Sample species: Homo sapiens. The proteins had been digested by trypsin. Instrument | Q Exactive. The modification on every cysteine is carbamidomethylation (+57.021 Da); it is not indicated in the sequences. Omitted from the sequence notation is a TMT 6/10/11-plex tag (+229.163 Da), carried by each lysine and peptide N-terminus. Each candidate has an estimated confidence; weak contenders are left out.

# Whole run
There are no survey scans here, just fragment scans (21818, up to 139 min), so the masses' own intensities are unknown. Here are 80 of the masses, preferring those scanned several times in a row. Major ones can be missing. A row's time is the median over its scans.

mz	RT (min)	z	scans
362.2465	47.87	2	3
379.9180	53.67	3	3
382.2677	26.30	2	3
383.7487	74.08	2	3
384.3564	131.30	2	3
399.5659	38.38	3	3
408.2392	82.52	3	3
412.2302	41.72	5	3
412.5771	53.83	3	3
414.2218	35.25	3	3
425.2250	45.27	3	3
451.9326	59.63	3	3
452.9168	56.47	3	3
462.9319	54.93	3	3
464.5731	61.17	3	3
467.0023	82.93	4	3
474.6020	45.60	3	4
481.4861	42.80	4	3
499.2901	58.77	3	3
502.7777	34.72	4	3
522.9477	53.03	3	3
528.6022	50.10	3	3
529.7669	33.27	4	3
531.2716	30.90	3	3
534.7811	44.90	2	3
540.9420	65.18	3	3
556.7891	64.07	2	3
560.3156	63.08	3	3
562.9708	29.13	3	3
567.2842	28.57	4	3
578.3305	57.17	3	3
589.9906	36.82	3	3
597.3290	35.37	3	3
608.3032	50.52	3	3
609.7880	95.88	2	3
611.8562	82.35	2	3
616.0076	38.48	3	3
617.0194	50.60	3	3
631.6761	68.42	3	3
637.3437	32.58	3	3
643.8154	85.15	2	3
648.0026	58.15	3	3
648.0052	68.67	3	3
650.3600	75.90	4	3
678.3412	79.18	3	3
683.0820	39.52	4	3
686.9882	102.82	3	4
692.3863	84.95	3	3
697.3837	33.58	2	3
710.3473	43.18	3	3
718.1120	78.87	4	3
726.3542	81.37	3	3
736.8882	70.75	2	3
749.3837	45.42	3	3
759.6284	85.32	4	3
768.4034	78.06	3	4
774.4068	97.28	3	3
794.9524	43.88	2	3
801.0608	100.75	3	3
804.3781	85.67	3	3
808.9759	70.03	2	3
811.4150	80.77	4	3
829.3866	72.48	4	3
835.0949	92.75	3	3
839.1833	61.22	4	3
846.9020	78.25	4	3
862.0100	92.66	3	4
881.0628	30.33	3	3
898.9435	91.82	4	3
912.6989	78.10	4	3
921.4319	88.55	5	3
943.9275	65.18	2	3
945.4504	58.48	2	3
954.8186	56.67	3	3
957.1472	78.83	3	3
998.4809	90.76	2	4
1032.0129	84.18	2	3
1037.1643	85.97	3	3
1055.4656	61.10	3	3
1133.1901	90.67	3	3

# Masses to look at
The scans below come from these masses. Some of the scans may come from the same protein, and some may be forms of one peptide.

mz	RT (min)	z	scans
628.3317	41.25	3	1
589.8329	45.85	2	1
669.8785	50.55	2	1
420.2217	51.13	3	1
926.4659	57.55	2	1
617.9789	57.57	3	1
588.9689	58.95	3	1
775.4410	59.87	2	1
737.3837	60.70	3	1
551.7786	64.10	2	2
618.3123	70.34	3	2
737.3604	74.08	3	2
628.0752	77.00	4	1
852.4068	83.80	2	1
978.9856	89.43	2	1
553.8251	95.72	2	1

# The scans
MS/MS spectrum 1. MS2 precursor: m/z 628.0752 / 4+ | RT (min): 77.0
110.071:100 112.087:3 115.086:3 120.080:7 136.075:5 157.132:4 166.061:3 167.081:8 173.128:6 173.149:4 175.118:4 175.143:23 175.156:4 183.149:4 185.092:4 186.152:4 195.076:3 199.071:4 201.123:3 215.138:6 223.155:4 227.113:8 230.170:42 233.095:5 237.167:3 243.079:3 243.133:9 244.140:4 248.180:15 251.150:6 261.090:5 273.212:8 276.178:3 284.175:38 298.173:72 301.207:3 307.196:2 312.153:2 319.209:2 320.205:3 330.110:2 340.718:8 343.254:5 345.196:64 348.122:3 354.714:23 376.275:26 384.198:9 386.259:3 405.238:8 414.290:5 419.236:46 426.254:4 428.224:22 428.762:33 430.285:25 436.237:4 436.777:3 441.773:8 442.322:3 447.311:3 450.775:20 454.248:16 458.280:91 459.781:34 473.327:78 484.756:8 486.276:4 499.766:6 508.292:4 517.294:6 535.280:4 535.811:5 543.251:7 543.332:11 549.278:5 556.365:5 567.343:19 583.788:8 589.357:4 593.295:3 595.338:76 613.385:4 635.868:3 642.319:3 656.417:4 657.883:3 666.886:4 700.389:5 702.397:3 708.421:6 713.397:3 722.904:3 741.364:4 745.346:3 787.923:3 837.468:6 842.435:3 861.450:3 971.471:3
Possible identities:
  DIHLEMES[Phospho]LVN[Deamidated]SRTTPK: high, 90%
Peak assignments: 110.071 (Imm-H); 112.087 (Imm-R-17); 215.138 (internal LE-28); 223.155 (internal IH-28); 230.170 (whole tag); 233.095 (internal EM-28); 237.167 (y2^2); 243.079 (internal EM-18); 243.133 (internal LE); 244.140 (internal SR); 251.150 (internal IH); 261.090 (internal EM); 298.173 (b3^2); 345.196 (b1); 354.714 (b4^2); 376.275 (y1); 419.236 (b5^2); 430.285 (a2); 450.775 (y6-18^2); 458.280 (b2); 459.781 (y6^2); 473.327 (y2); 484.756 (b6^2); 508.292 (y7-18^2); 517.294 (y7^2); 549.278 (b7^2); 556.365 (y3-18); 567.343 (a3); 583.788 (b8-98^2); 595.338 (b3); 657.883 (y10-98^2); 708.421 (b4); 787.923 (y12-98^2); 837.468 (b5)

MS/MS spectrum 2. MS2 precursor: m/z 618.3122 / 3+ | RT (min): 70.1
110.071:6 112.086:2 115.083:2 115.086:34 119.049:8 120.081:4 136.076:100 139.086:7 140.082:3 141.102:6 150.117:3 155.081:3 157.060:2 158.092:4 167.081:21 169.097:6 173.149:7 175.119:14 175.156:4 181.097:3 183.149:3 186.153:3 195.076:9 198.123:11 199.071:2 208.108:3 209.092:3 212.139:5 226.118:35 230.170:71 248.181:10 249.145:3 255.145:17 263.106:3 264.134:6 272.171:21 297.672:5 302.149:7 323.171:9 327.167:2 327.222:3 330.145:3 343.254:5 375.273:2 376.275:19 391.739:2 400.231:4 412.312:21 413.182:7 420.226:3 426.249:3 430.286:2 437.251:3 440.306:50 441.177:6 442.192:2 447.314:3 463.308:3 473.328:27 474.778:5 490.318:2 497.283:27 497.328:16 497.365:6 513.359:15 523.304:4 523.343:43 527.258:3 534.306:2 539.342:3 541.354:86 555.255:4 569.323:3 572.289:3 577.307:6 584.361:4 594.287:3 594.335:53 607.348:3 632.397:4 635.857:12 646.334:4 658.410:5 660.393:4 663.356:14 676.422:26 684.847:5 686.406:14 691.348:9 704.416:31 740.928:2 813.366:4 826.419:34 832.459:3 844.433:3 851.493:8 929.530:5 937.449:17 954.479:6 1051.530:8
Possible identities: not identified

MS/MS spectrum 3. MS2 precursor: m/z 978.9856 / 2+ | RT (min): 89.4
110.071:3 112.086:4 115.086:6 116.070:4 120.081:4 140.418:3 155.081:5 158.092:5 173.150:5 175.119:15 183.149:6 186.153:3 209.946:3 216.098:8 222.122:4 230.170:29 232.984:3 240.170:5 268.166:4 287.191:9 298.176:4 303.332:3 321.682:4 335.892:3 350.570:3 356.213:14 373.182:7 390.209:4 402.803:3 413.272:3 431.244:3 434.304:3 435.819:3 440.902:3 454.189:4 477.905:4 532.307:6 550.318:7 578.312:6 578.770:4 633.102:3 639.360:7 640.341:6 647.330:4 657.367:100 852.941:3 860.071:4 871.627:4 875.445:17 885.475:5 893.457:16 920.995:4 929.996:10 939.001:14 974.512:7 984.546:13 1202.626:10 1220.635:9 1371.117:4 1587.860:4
Possible identities:
  GSGFS[Phospho]LDVIDGPISQR: very high, 98%
Peak assignments: 112.086 (Imm-R-17); 120.081 (Imm-F); 155.081 (internal GP); 158.092 (y1-17); 175.119 (y1); 216.098 (internal SQ); 230.170 (whole tag); 268.166 (internal GPI); 287.191 (b1); 298.176 (internal PIS); 356.213 (b2-18); 373.182 (y3-17); 390.209 (y3); 431.244 (b3); 550.318 (a4); 578.312 (b4); 639.360 (y6-18); 640.341 (y6-17); 647.330 (b5-98); 657.367 (y6); 875.445 (b7-98); 885.475 (y8); 929.996 (precursor-98^2); 974.512 (b8-98); 984.546 (y9); 1202.626 (b10-98)

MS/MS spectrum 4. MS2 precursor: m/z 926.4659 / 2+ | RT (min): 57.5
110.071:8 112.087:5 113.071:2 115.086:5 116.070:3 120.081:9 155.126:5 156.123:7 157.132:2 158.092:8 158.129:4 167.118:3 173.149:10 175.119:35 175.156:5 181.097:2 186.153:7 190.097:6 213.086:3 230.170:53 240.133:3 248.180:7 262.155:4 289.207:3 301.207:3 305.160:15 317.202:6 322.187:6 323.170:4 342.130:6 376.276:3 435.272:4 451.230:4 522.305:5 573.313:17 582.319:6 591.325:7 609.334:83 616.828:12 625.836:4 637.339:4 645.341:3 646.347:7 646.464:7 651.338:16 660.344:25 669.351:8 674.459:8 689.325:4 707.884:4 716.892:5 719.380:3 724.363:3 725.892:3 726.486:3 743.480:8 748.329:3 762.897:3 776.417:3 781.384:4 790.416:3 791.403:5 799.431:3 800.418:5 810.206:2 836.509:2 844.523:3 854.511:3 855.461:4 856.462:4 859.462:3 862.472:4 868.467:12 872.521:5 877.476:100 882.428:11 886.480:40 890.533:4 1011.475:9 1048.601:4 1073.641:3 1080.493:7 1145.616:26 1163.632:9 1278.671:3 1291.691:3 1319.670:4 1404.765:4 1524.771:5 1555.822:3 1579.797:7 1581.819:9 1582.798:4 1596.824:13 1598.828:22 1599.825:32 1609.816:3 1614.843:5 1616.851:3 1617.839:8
Possible identities:
  SKS[Phospho]ETGDSSIFR: very high, 99%
Peak assignments: 112.087 (Imm-R-17); 120.081 (Imm-F); 158.092 (y1-17); 175.119 (y1); 230.170 (whole tag); 289.207 (a1); 305.160 (y2-17); 317.202 (b1); 322.187 (y2); 435.272 (y3); 522.305 (y4); 573.313 (b7-98^2); 591.325 (y5-18); 609.334 (y5); 616.828 (b8-98^2); 646.464 (a2); 660.344 (b9-98^2); 674.459 (b2); 716.892 (b10-98^2); 719.380 (y11-98^2); 724.363 (y6); 743.480 (b3-98); 781.384 (y7); 790.416 (b11-98^2); 872.521 (b4-98); 877.476 (precursor-98^2); 882.428 (y8); 1011.475 (y9); 1080.493 (y10-98); 1145.616 (b7-98)

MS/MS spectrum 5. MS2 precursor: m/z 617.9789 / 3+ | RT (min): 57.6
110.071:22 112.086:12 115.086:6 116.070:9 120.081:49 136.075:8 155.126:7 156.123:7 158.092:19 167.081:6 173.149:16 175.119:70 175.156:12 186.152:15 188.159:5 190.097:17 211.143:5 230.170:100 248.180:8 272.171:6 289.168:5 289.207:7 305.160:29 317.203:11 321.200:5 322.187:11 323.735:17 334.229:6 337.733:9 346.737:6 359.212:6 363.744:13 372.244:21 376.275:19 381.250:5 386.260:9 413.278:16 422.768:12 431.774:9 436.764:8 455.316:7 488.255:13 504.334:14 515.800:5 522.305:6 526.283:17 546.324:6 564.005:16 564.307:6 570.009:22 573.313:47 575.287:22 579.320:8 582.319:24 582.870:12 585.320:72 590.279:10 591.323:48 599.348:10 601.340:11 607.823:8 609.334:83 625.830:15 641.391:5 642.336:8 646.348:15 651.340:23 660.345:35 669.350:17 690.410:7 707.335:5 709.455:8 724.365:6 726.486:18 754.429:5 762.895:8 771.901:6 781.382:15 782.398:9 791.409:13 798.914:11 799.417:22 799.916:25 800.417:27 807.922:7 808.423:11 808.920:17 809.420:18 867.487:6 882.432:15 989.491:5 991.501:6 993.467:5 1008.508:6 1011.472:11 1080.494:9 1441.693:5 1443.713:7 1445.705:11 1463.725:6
The same neutral mass as scan 4, in a different charge state and at about the same time. Shared peaks include scan 4's y1, y2, y4, y5, y6, y7, y8 and y9.
Possible identities:
  SKS[Phospho]ETGDSSIFR: very high, 99%
Peak assignments: 112.086 (Imm-R-17); 120.081 (Imm-F); 158.092 (y1-17); 175.119 (y1); 230.170 (whole tag); 289.207 (a1); 305.160 (y2-17); 317.203 (b1); 322.187 (y2); 337.733 (b2^2); 372.244 (b3-98^2); 436.764 (b4-98^2); 515.800 (b6-98^2); 522.305 (y4); 573.313 (b7-98^2); 585.320 (precursor-98^3); 591.323 (y5-18); 609.334 (y5); 660.345 (b9-98^2); 707.335 (y6-17); 724.365 (y6); 781.382 (y7); 882.432 (y8); 993.467 (y9-18); 1011.472 (y9); 1080.494 (y10-98)

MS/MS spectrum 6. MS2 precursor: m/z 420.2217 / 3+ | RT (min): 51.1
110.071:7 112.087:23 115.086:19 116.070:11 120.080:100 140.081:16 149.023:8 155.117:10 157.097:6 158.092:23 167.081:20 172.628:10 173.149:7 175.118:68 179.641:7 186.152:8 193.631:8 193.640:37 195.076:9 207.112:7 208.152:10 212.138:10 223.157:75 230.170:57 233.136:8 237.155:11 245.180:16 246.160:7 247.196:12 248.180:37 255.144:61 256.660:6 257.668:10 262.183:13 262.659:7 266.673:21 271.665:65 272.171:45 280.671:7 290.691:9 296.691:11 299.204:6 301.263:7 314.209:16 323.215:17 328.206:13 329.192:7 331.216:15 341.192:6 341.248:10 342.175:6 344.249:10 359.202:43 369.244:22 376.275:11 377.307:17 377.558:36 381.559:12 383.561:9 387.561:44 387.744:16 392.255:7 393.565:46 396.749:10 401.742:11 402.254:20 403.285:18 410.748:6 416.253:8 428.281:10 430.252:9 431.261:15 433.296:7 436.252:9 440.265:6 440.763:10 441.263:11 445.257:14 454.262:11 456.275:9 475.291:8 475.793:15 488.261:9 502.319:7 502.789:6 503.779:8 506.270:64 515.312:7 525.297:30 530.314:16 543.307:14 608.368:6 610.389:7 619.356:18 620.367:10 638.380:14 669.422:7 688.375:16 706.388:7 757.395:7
Possible identities:
  RSS[Phospho]LFSPR: high, 90%
  RS[Phospho]SLFSPR: very low, 5%
Too few site-determining ions to place the modification firmly.
Peak assignments (top candidate): 112.087 (Imm-R-17); 120.080 (Imm-F); 158.092 (y1-17); 175.118 (y1); 193.640 (b1^2); 230.170 (whole tag); 237.155 (b2^2); 255.144 (y2-17); 271.665 (b3-98^2); 272.171 (y2); 328.206 (b4-98^2); 341.192 (y3-18); 342.175 (y3-17); 359.202 (y3); 387.561 (precursor-98^3); 401.742 (b5-98^2); 445.257 (b6-98^2); 456.275 (b2-17); 488.261 (y4-18); 506.270 (y4); 619.356 (y5); 688.375 (y6-98)

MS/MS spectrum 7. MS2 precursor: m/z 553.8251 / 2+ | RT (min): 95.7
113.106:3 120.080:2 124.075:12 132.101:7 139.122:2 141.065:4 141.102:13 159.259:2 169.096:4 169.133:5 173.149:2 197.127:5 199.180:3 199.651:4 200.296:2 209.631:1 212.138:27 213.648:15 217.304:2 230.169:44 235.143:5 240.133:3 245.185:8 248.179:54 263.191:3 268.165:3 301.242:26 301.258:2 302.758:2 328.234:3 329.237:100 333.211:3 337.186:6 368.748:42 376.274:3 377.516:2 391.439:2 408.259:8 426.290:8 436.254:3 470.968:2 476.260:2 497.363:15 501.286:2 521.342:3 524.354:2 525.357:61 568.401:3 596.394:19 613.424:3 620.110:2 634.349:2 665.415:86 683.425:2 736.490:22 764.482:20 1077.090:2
Possible identities:
  VPVAS[Phospho]VLI: low, 50%
  VPVAS[Phospho]VLL: low, 50%
Mass alone cannot separate the I and L versions.
Peak assignments (top candidate): 132.101 (y1); 169.133 (internal PV-28); 197.127 (internal PV); 230.169 (whole tag); 245.185 (y2); 268.165 (internal PVA); 301.242 (a1); 329.237 (b1); 426.290 (b2); 497.363 (a3); 525.357 (b3); 568.401 (a4); 596.394 (b4); 665.415 (b5-98); 764.482 (b6-98)

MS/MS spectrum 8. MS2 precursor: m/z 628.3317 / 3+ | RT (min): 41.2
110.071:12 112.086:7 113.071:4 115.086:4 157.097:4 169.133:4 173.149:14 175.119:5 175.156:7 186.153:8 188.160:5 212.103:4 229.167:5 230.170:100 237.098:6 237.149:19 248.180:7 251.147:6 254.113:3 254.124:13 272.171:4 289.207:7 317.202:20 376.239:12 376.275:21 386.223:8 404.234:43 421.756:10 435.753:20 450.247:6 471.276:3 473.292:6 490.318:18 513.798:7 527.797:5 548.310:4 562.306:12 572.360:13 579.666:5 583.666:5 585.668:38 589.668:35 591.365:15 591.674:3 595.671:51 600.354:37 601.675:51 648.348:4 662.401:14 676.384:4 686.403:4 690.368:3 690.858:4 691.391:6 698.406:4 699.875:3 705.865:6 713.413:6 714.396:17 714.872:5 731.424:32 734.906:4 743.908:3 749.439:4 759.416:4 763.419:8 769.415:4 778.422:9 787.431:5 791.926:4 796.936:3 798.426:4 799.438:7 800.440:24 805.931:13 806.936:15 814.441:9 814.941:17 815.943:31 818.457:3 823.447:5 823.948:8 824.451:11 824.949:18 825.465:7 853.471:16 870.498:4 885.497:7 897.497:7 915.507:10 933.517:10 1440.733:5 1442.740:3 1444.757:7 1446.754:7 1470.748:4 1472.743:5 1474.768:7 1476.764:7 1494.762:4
Possible identities:
  SSPVNRPSS[Phospho]ATNK: moderate, 80%
  SSPVNRPS[Phospho]SATNK: very low, 20%
Too few site-determining ions to place the modification firmly.
Peak assignments (top candidate): 112.086 (Imm-R-17); 230.170 (whole tag); 237.149 (y2-17^2); 289.207 (a1); 317.202 (b1); 376.239 (a2); 376.275 (y1); 386.223 (b2-18); 404.234 (b2); 435.753 (b6^2); 473.292 (a3); 490.318 (y2); 527.797 (b8^2); 562.306 (b9-98^2); 572.360 (a4); 591.365 (y3); 595.671 (precursor-98^3); 600.354 (b4); 648.348 (b11-98^2); 662.401 (y4); 686.403 (a5); 691.391 (y11-98^2); 714.396 (b5); 731.424 (y5-98); 734.906 (y12-98^2); 818.457 (y6-98); 853.471 (b6-17); 870.498 (b6); 915.507 (y7-98)

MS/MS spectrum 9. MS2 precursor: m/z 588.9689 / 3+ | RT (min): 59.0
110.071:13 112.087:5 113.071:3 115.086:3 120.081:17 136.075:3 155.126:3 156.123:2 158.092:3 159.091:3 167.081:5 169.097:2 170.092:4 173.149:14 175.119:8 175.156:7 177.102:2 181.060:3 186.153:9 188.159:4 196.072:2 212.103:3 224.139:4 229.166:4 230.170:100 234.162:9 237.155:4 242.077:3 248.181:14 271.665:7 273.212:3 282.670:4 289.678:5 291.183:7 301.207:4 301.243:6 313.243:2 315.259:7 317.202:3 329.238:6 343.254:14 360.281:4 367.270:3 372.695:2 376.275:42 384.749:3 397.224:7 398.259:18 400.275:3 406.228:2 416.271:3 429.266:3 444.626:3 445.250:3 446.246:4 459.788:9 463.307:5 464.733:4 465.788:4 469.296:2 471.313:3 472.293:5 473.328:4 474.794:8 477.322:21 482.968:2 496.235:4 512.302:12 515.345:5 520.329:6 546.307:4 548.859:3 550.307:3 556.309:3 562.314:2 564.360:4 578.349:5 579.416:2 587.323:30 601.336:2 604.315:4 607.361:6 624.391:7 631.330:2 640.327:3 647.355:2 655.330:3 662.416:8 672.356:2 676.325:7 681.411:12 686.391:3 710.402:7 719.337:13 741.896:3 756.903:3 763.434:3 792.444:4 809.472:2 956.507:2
Possible identities:
  SETGDSS[Phospho]IFRK: very low, 25%
  SETGDS[Phospho]SIFRK: very low, 25%
Too few site-determining ions to place the modification firmly.
Peak assignments (top candidate): 112.087 (Imm-R-17); 120.081 (Imm-F); 230.170 (whole tag); 317.202 (b1); 376.275 (y1); 446.246 (b2); 474.794 (y6-98^2); 515.345 (y2-17); 556.309 (precursor-98^3); 604.315 (b4); 662.416 (y3-17); 719.337 (b5)

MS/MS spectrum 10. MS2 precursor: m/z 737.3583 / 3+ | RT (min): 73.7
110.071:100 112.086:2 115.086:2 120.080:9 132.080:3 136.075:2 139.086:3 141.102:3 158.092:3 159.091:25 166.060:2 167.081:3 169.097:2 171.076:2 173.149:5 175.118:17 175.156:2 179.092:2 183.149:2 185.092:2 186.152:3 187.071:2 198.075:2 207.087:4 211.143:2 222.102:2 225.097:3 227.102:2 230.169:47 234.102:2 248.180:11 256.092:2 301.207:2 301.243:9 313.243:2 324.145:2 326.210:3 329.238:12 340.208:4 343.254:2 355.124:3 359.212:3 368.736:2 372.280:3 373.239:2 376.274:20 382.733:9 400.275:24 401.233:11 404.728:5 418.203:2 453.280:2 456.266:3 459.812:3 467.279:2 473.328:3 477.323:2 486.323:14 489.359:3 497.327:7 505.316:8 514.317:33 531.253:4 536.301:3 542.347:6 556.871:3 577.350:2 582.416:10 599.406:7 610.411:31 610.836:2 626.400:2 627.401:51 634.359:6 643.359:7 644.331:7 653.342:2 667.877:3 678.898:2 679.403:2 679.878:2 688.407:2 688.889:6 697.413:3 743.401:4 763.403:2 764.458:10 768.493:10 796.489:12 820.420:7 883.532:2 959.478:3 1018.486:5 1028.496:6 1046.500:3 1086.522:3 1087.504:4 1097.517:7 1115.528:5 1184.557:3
Possible identities:
  VAPLWHS[Phospho]SSEVISM[Oxidation]ADR: low, 40%
  VAPLWHSSS[Phospho]EVISM[Oxidation]ADR: very low, 25%
  VAPLWHSS[Phospho]SEVISM[Oxidation]ADR: very low, 25%
  VAPLWHSSSEVIS[Phospho]M[Oxidation]ADR: very low, 5%
Too few site-determining ions to place the modification firmly.
Peak assignments (top candidate): 110.071 (Imm-H); 112.086 (Imm-R-17); 158.092 (y1-17); 159.091 (Imm-W); 175.118 (y1); 230.169 (whole tag); 301.243 (a1); 329.238 (b1); 372.280 (a2); 400.275 (b2); 467.279 (b6^2); 497.327 (b3); 531.253 (y5-64); 582.416 (a4); 610.411 (b4); 644.331 (y6-64); 653.342 (b10-98^2); 743.401 (y7-64); 768.493 (a5); 796.489 (b5); 959.478 (y9-64)

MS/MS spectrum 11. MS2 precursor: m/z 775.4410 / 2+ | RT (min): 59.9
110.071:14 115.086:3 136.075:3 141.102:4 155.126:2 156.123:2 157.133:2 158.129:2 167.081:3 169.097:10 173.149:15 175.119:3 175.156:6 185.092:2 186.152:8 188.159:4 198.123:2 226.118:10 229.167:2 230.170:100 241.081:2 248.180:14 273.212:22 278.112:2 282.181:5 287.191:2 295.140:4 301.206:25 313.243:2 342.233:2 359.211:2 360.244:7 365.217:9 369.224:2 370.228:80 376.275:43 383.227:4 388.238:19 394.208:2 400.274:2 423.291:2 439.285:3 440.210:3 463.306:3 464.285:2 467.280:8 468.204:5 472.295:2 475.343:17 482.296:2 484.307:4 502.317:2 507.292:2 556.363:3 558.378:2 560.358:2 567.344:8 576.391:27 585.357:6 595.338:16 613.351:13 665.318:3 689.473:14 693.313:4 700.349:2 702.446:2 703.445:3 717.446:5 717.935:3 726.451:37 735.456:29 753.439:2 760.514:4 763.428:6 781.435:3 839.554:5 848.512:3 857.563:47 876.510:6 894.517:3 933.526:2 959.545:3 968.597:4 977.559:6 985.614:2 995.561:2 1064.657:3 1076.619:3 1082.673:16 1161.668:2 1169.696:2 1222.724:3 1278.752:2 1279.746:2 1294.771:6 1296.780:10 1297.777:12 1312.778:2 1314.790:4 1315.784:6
Possible identities:
  AS[Phospho]PQPALTVK: very high, 99%
Peak assignments: 141.102 (internal PA-28); 169.097 (internal PA); 198.123 (internal PQ-28); 226.118 (internal PQ); 230.170 (whole tag); 273.212 (a1); 282.181 (internal PAL); 301.206 (b1); 370.228 (b2-98); 376.275 (y1); 383.227 (internal PALT); 394.208 (internal PQPA); 440.210 (a2); 467.280 (b3-98); 468.204 (b2); 475.343 (y2); 482.296 (internal PALTV); 484.307 (y7-18^2); 507.292 (internal PQPAL); 558.378 (y3-18); 576.391 (y3); 595.338 (b4-98); 665.318 (a4); 689.473 (y4); 693.313 (b4); 726.451 (precursor-98^2); 760.514 (y5); 763.428 (b6-98); 839.554 (y6-18); 857.563 (y6); 876.510 (b7-98); 968.597 (y7-17); 977.559 (b8-98); 985.614 (y7); 1064.657 (y8-18); 1076.619 (b9-98); 1082.673 (y8)

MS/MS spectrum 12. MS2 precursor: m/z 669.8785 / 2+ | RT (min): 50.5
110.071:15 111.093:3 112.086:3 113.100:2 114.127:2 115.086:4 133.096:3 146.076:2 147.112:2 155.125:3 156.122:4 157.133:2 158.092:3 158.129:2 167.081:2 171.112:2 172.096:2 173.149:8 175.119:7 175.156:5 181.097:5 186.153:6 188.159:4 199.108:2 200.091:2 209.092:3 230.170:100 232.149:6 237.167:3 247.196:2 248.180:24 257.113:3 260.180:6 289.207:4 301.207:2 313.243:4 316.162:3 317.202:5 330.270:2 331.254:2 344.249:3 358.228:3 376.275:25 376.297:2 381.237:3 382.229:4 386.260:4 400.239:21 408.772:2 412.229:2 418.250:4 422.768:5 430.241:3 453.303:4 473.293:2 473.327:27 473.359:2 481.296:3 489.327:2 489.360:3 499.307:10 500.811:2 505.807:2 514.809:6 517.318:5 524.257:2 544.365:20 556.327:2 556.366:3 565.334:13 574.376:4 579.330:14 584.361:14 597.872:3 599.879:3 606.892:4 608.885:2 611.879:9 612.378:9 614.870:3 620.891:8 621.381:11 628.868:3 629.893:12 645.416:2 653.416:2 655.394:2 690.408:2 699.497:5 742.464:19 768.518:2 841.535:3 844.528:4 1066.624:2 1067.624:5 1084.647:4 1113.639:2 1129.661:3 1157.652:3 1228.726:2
Possible identities:
  ST[Phospho]VPTPAK: high, 90%
  STVPT[Phospho]PAK: very low, 5%
Too few site-determining ions to place the modification firmly.
Peak assignments (top candidate): 230.170 (whole tag); 289.207 (a1); 317.202 (b1); 376.275 (y1); 400.239 (b2-98); 499.307 (b3-98); 544.365 (y3); 620.891 (precursor-98^2); 645.416 (y4); 742.464 (y5); 841.535 (y6)

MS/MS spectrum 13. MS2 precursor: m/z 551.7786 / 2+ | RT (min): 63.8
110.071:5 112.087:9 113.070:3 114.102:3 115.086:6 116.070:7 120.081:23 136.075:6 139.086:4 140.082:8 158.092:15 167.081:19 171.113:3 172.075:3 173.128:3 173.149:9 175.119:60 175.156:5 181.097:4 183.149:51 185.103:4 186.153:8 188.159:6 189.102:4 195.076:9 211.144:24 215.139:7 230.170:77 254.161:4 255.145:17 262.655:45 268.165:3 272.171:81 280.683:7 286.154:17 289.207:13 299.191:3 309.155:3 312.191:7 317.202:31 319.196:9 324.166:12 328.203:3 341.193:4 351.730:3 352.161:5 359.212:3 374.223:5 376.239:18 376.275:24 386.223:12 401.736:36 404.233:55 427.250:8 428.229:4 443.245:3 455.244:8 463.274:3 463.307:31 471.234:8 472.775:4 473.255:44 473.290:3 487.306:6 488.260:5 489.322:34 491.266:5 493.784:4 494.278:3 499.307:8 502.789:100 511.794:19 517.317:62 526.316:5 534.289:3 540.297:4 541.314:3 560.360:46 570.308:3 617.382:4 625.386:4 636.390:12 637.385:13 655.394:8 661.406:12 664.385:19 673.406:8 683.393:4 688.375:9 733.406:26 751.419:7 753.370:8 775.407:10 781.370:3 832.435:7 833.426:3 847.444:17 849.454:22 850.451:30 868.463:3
Possible identities:
  SSLFS[Phospho]PR: very high, 99%
Peak assignments: 112.087 (Imm-R-17); 120.081 (Imm-F); 158.092 (y1-17); 175.119 (y1); 230.170 (whole tag); 254.161 (y2-18); 255.145 (y2-17); 272.171 (y2); 289.207 (a1); 317.202 (b1); 341.193 (y3-98); 376.239 (a2); 386.223 (b2-18); 404.233 (b2); 488.260 (y4-98); 489.322 (a3); 499.307 (b3-18); 502.789 (precursor-98^2); 517.317 (b3); 636.390 (a4); 664.385 (b4); 688.375 (y6-98); 733.406 (b5-98)

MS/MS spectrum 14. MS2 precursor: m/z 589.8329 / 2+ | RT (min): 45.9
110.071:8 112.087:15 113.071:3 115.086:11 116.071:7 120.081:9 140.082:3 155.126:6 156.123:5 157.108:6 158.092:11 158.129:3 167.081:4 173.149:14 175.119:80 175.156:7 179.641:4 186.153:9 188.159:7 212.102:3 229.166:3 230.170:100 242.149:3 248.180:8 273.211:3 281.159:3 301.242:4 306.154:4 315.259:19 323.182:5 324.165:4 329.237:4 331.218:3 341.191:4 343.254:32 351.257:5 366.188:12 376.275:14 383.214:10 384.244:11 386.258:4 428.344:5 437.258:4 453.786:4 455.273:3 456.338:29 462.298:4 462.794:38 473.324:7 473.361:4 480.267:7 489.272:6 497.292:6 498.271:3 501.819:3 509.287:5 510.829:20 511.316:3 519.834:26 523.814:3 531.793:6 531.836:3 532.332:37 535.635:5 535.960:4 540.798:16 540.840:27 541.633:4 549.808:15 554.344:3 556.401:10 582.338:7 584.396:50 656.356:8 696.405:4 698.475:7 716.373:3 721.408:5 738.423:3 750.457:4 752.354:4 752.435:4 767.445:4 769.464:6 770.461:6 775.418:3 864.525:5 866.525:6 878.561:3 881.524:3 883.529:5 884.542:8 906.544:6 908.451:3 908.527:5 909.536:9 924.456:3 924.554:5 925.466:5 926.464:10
Possible identities:
  LLQPS[Phospho]RR: low, 50%
  IIQPS[Phospho]RR: low, 50%
Mass alone cannot separate the I and L versions.
Peak assignments (top candidate): 112.087 (Imm-R-17); 157.108 (y1-18); 158.092 (y1-17); 175.119 (y1); 230.170 (whole tag); 315.259 (a1); 331.218 (y2); 343.254 (b1); 428.344 (a2); 453.786 (b6-98^2); 456.338 (b2); 497.292 (y4-98); 540.840 (precursor-98^2); 556.401 (a3); 584.396 (b3)

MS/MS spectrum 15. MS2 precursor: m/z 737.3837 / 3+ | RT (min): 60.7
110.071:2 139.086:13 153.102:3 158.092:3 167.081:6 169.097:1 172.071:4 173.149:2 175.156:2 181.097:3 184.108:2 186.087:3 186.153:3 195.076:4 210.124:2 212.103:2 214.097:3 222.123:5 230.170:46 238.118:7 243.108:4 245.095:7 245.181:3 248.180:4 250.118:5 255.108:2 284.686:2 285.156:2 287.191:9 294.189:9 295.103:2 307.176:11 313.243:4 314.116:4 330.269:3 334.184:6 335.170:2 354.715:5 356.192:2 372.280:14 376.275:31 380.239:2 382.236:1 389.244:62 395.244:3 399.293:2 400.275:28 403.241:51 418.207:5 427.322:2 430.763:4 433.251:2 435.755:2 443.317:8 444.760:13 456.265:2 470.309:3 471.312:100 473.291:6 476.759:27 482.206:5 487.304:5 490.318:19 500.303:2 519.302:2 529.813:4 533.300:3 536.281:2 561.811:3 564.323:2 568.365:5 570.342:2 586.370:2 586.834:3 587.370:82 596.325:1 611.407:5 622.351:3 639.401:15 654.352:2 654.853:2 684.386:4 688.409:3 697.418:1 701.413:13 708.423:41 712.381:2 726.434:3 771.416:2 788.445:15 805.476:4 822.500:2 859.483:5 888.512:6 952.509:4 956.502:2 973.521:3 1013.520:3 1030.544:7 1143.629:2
Possible identities: unknown

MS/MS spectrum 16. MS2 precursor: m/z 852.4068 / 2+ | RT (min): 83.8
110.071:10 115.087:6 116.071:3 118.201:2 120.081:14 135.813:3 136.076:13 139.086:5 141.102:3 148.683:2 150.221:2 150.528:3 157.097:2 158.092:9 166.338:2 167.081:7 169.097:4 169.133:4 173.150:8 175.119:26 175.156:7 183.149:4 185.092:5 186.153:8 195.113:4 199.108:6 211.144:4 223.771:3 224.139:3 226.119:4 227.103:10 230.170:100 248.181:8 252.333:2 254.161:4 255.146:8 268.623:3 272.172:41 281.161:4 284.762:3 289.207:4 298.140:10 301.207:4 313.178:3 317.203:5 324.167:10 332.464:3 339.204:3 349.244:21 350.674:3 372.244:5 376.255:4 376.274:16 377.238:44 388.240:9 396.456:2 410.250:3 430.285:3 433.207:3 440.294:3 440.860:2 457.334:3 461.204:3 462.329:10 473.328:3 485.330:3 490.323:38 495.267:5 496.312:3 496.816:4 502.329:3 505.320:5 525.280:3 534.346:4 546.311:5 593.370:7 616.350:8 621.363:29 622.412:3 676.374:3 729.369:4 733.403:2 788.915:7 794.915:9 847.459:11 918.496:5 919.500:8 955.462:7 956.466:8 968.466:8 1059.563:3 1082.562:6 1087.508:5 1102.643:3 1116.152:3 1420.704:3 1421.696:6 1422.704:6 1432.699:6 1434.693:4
Possible identities:
  FLMPEAYPSS[Phospho]PR: high, 90%
  FLMPEAYPS[Phospho]SPR: very low, 5%
Too few site-determining ions to place the modification firmly.
Peak assignments (top candidate): 120.081 (Imm-F); 136.076 (Imm-Y); 158.092 (y1-17); 175.119 (y1); 230.170 (whole tag); 254.161 (y2-18); 255.146 (y2-17); 272.172 (y2); 298.140 (internal PEA); 349.244 (a1); 377.238 (b1); 461.204 (internal PEAY); 462.329 (a2); 490.323 (b2); 525.280 (y5-98); 593.370 (a3); 621.363 (b3); 847.459 (b5); 918.496 (b6)

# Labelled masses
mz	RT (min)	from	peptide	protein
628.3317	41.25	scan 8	SSPVNRPSS[Phospho]ATNK (site uncertain)	EP400
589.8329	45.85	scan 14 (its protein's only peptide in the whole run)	LLQPS[Phospho]RR (I or L uncertain)	RTL5 (or a close relative) (rests on one peptide)
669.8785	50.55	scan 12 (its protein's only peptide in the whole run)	ST[Phospho]VPTPAK (site uncertain)	NET1 (rests on one peptide)
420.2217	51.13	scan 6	RSS[Phospho]LFSPR (site uncertain)	MICAL3
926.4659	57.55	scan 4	SKS[Phospho]ETGDSSIFR	SIPA1L1
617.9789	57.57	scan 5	SKS[Phospho]ETGDSSIFR	SIPA1L1
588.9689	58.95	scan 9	SETGDSS[Phospho]IFRK (only a guess)	SIPA1L1, if the peptide is right
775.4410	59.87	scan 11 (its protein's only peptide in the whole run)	AS[Phospho]PQPALTVK	C19orf47 (rests on one peptide)
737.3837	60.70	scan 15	no label	-
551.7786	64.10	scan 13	SSLFS[Phospho]PR	MICAL3
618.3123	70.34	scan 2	no label	-
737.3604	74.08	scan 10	VAPLWHS[Phospho]SSEVISM[Oxidation]ADR (site uncertain)	SIPA1L1
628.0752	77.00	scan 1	DIHLEMES[Phospho]LVN[Deamidated]SRTTPK	MICAL3
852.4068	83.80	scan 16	FLMPEAYPSS[Phospho]PR (site uncertain)	SIPA1L1
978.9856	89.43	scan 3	GSGFS[Phospho]LDVIDGPISQR	SIPA1L1
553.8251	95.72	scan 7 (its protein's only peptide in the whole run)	VPVAS[Phospho]VLI (I or L uncertain)	UNC5CL (or a close relative) (rests on one peptide)

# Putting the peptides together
- Scans 1, 6 and 13: 3 peptides of [F-actin]-monooxygenase MICAL3 (MICAL3, Q7RTP6). These scans cover residues 495-511 and 1699-1706 of its 2002 residues.
- Scans 3, 4, 5, 10 and 16: 4 peptides of Signal-induced proliferation-associated 1-like protein 1 (SIPA1L1, O43166). These scans cover residues 153-164, 254-269, 286-297 and 1359-1375 of its 1804 residues. Scan 9 may belong here too.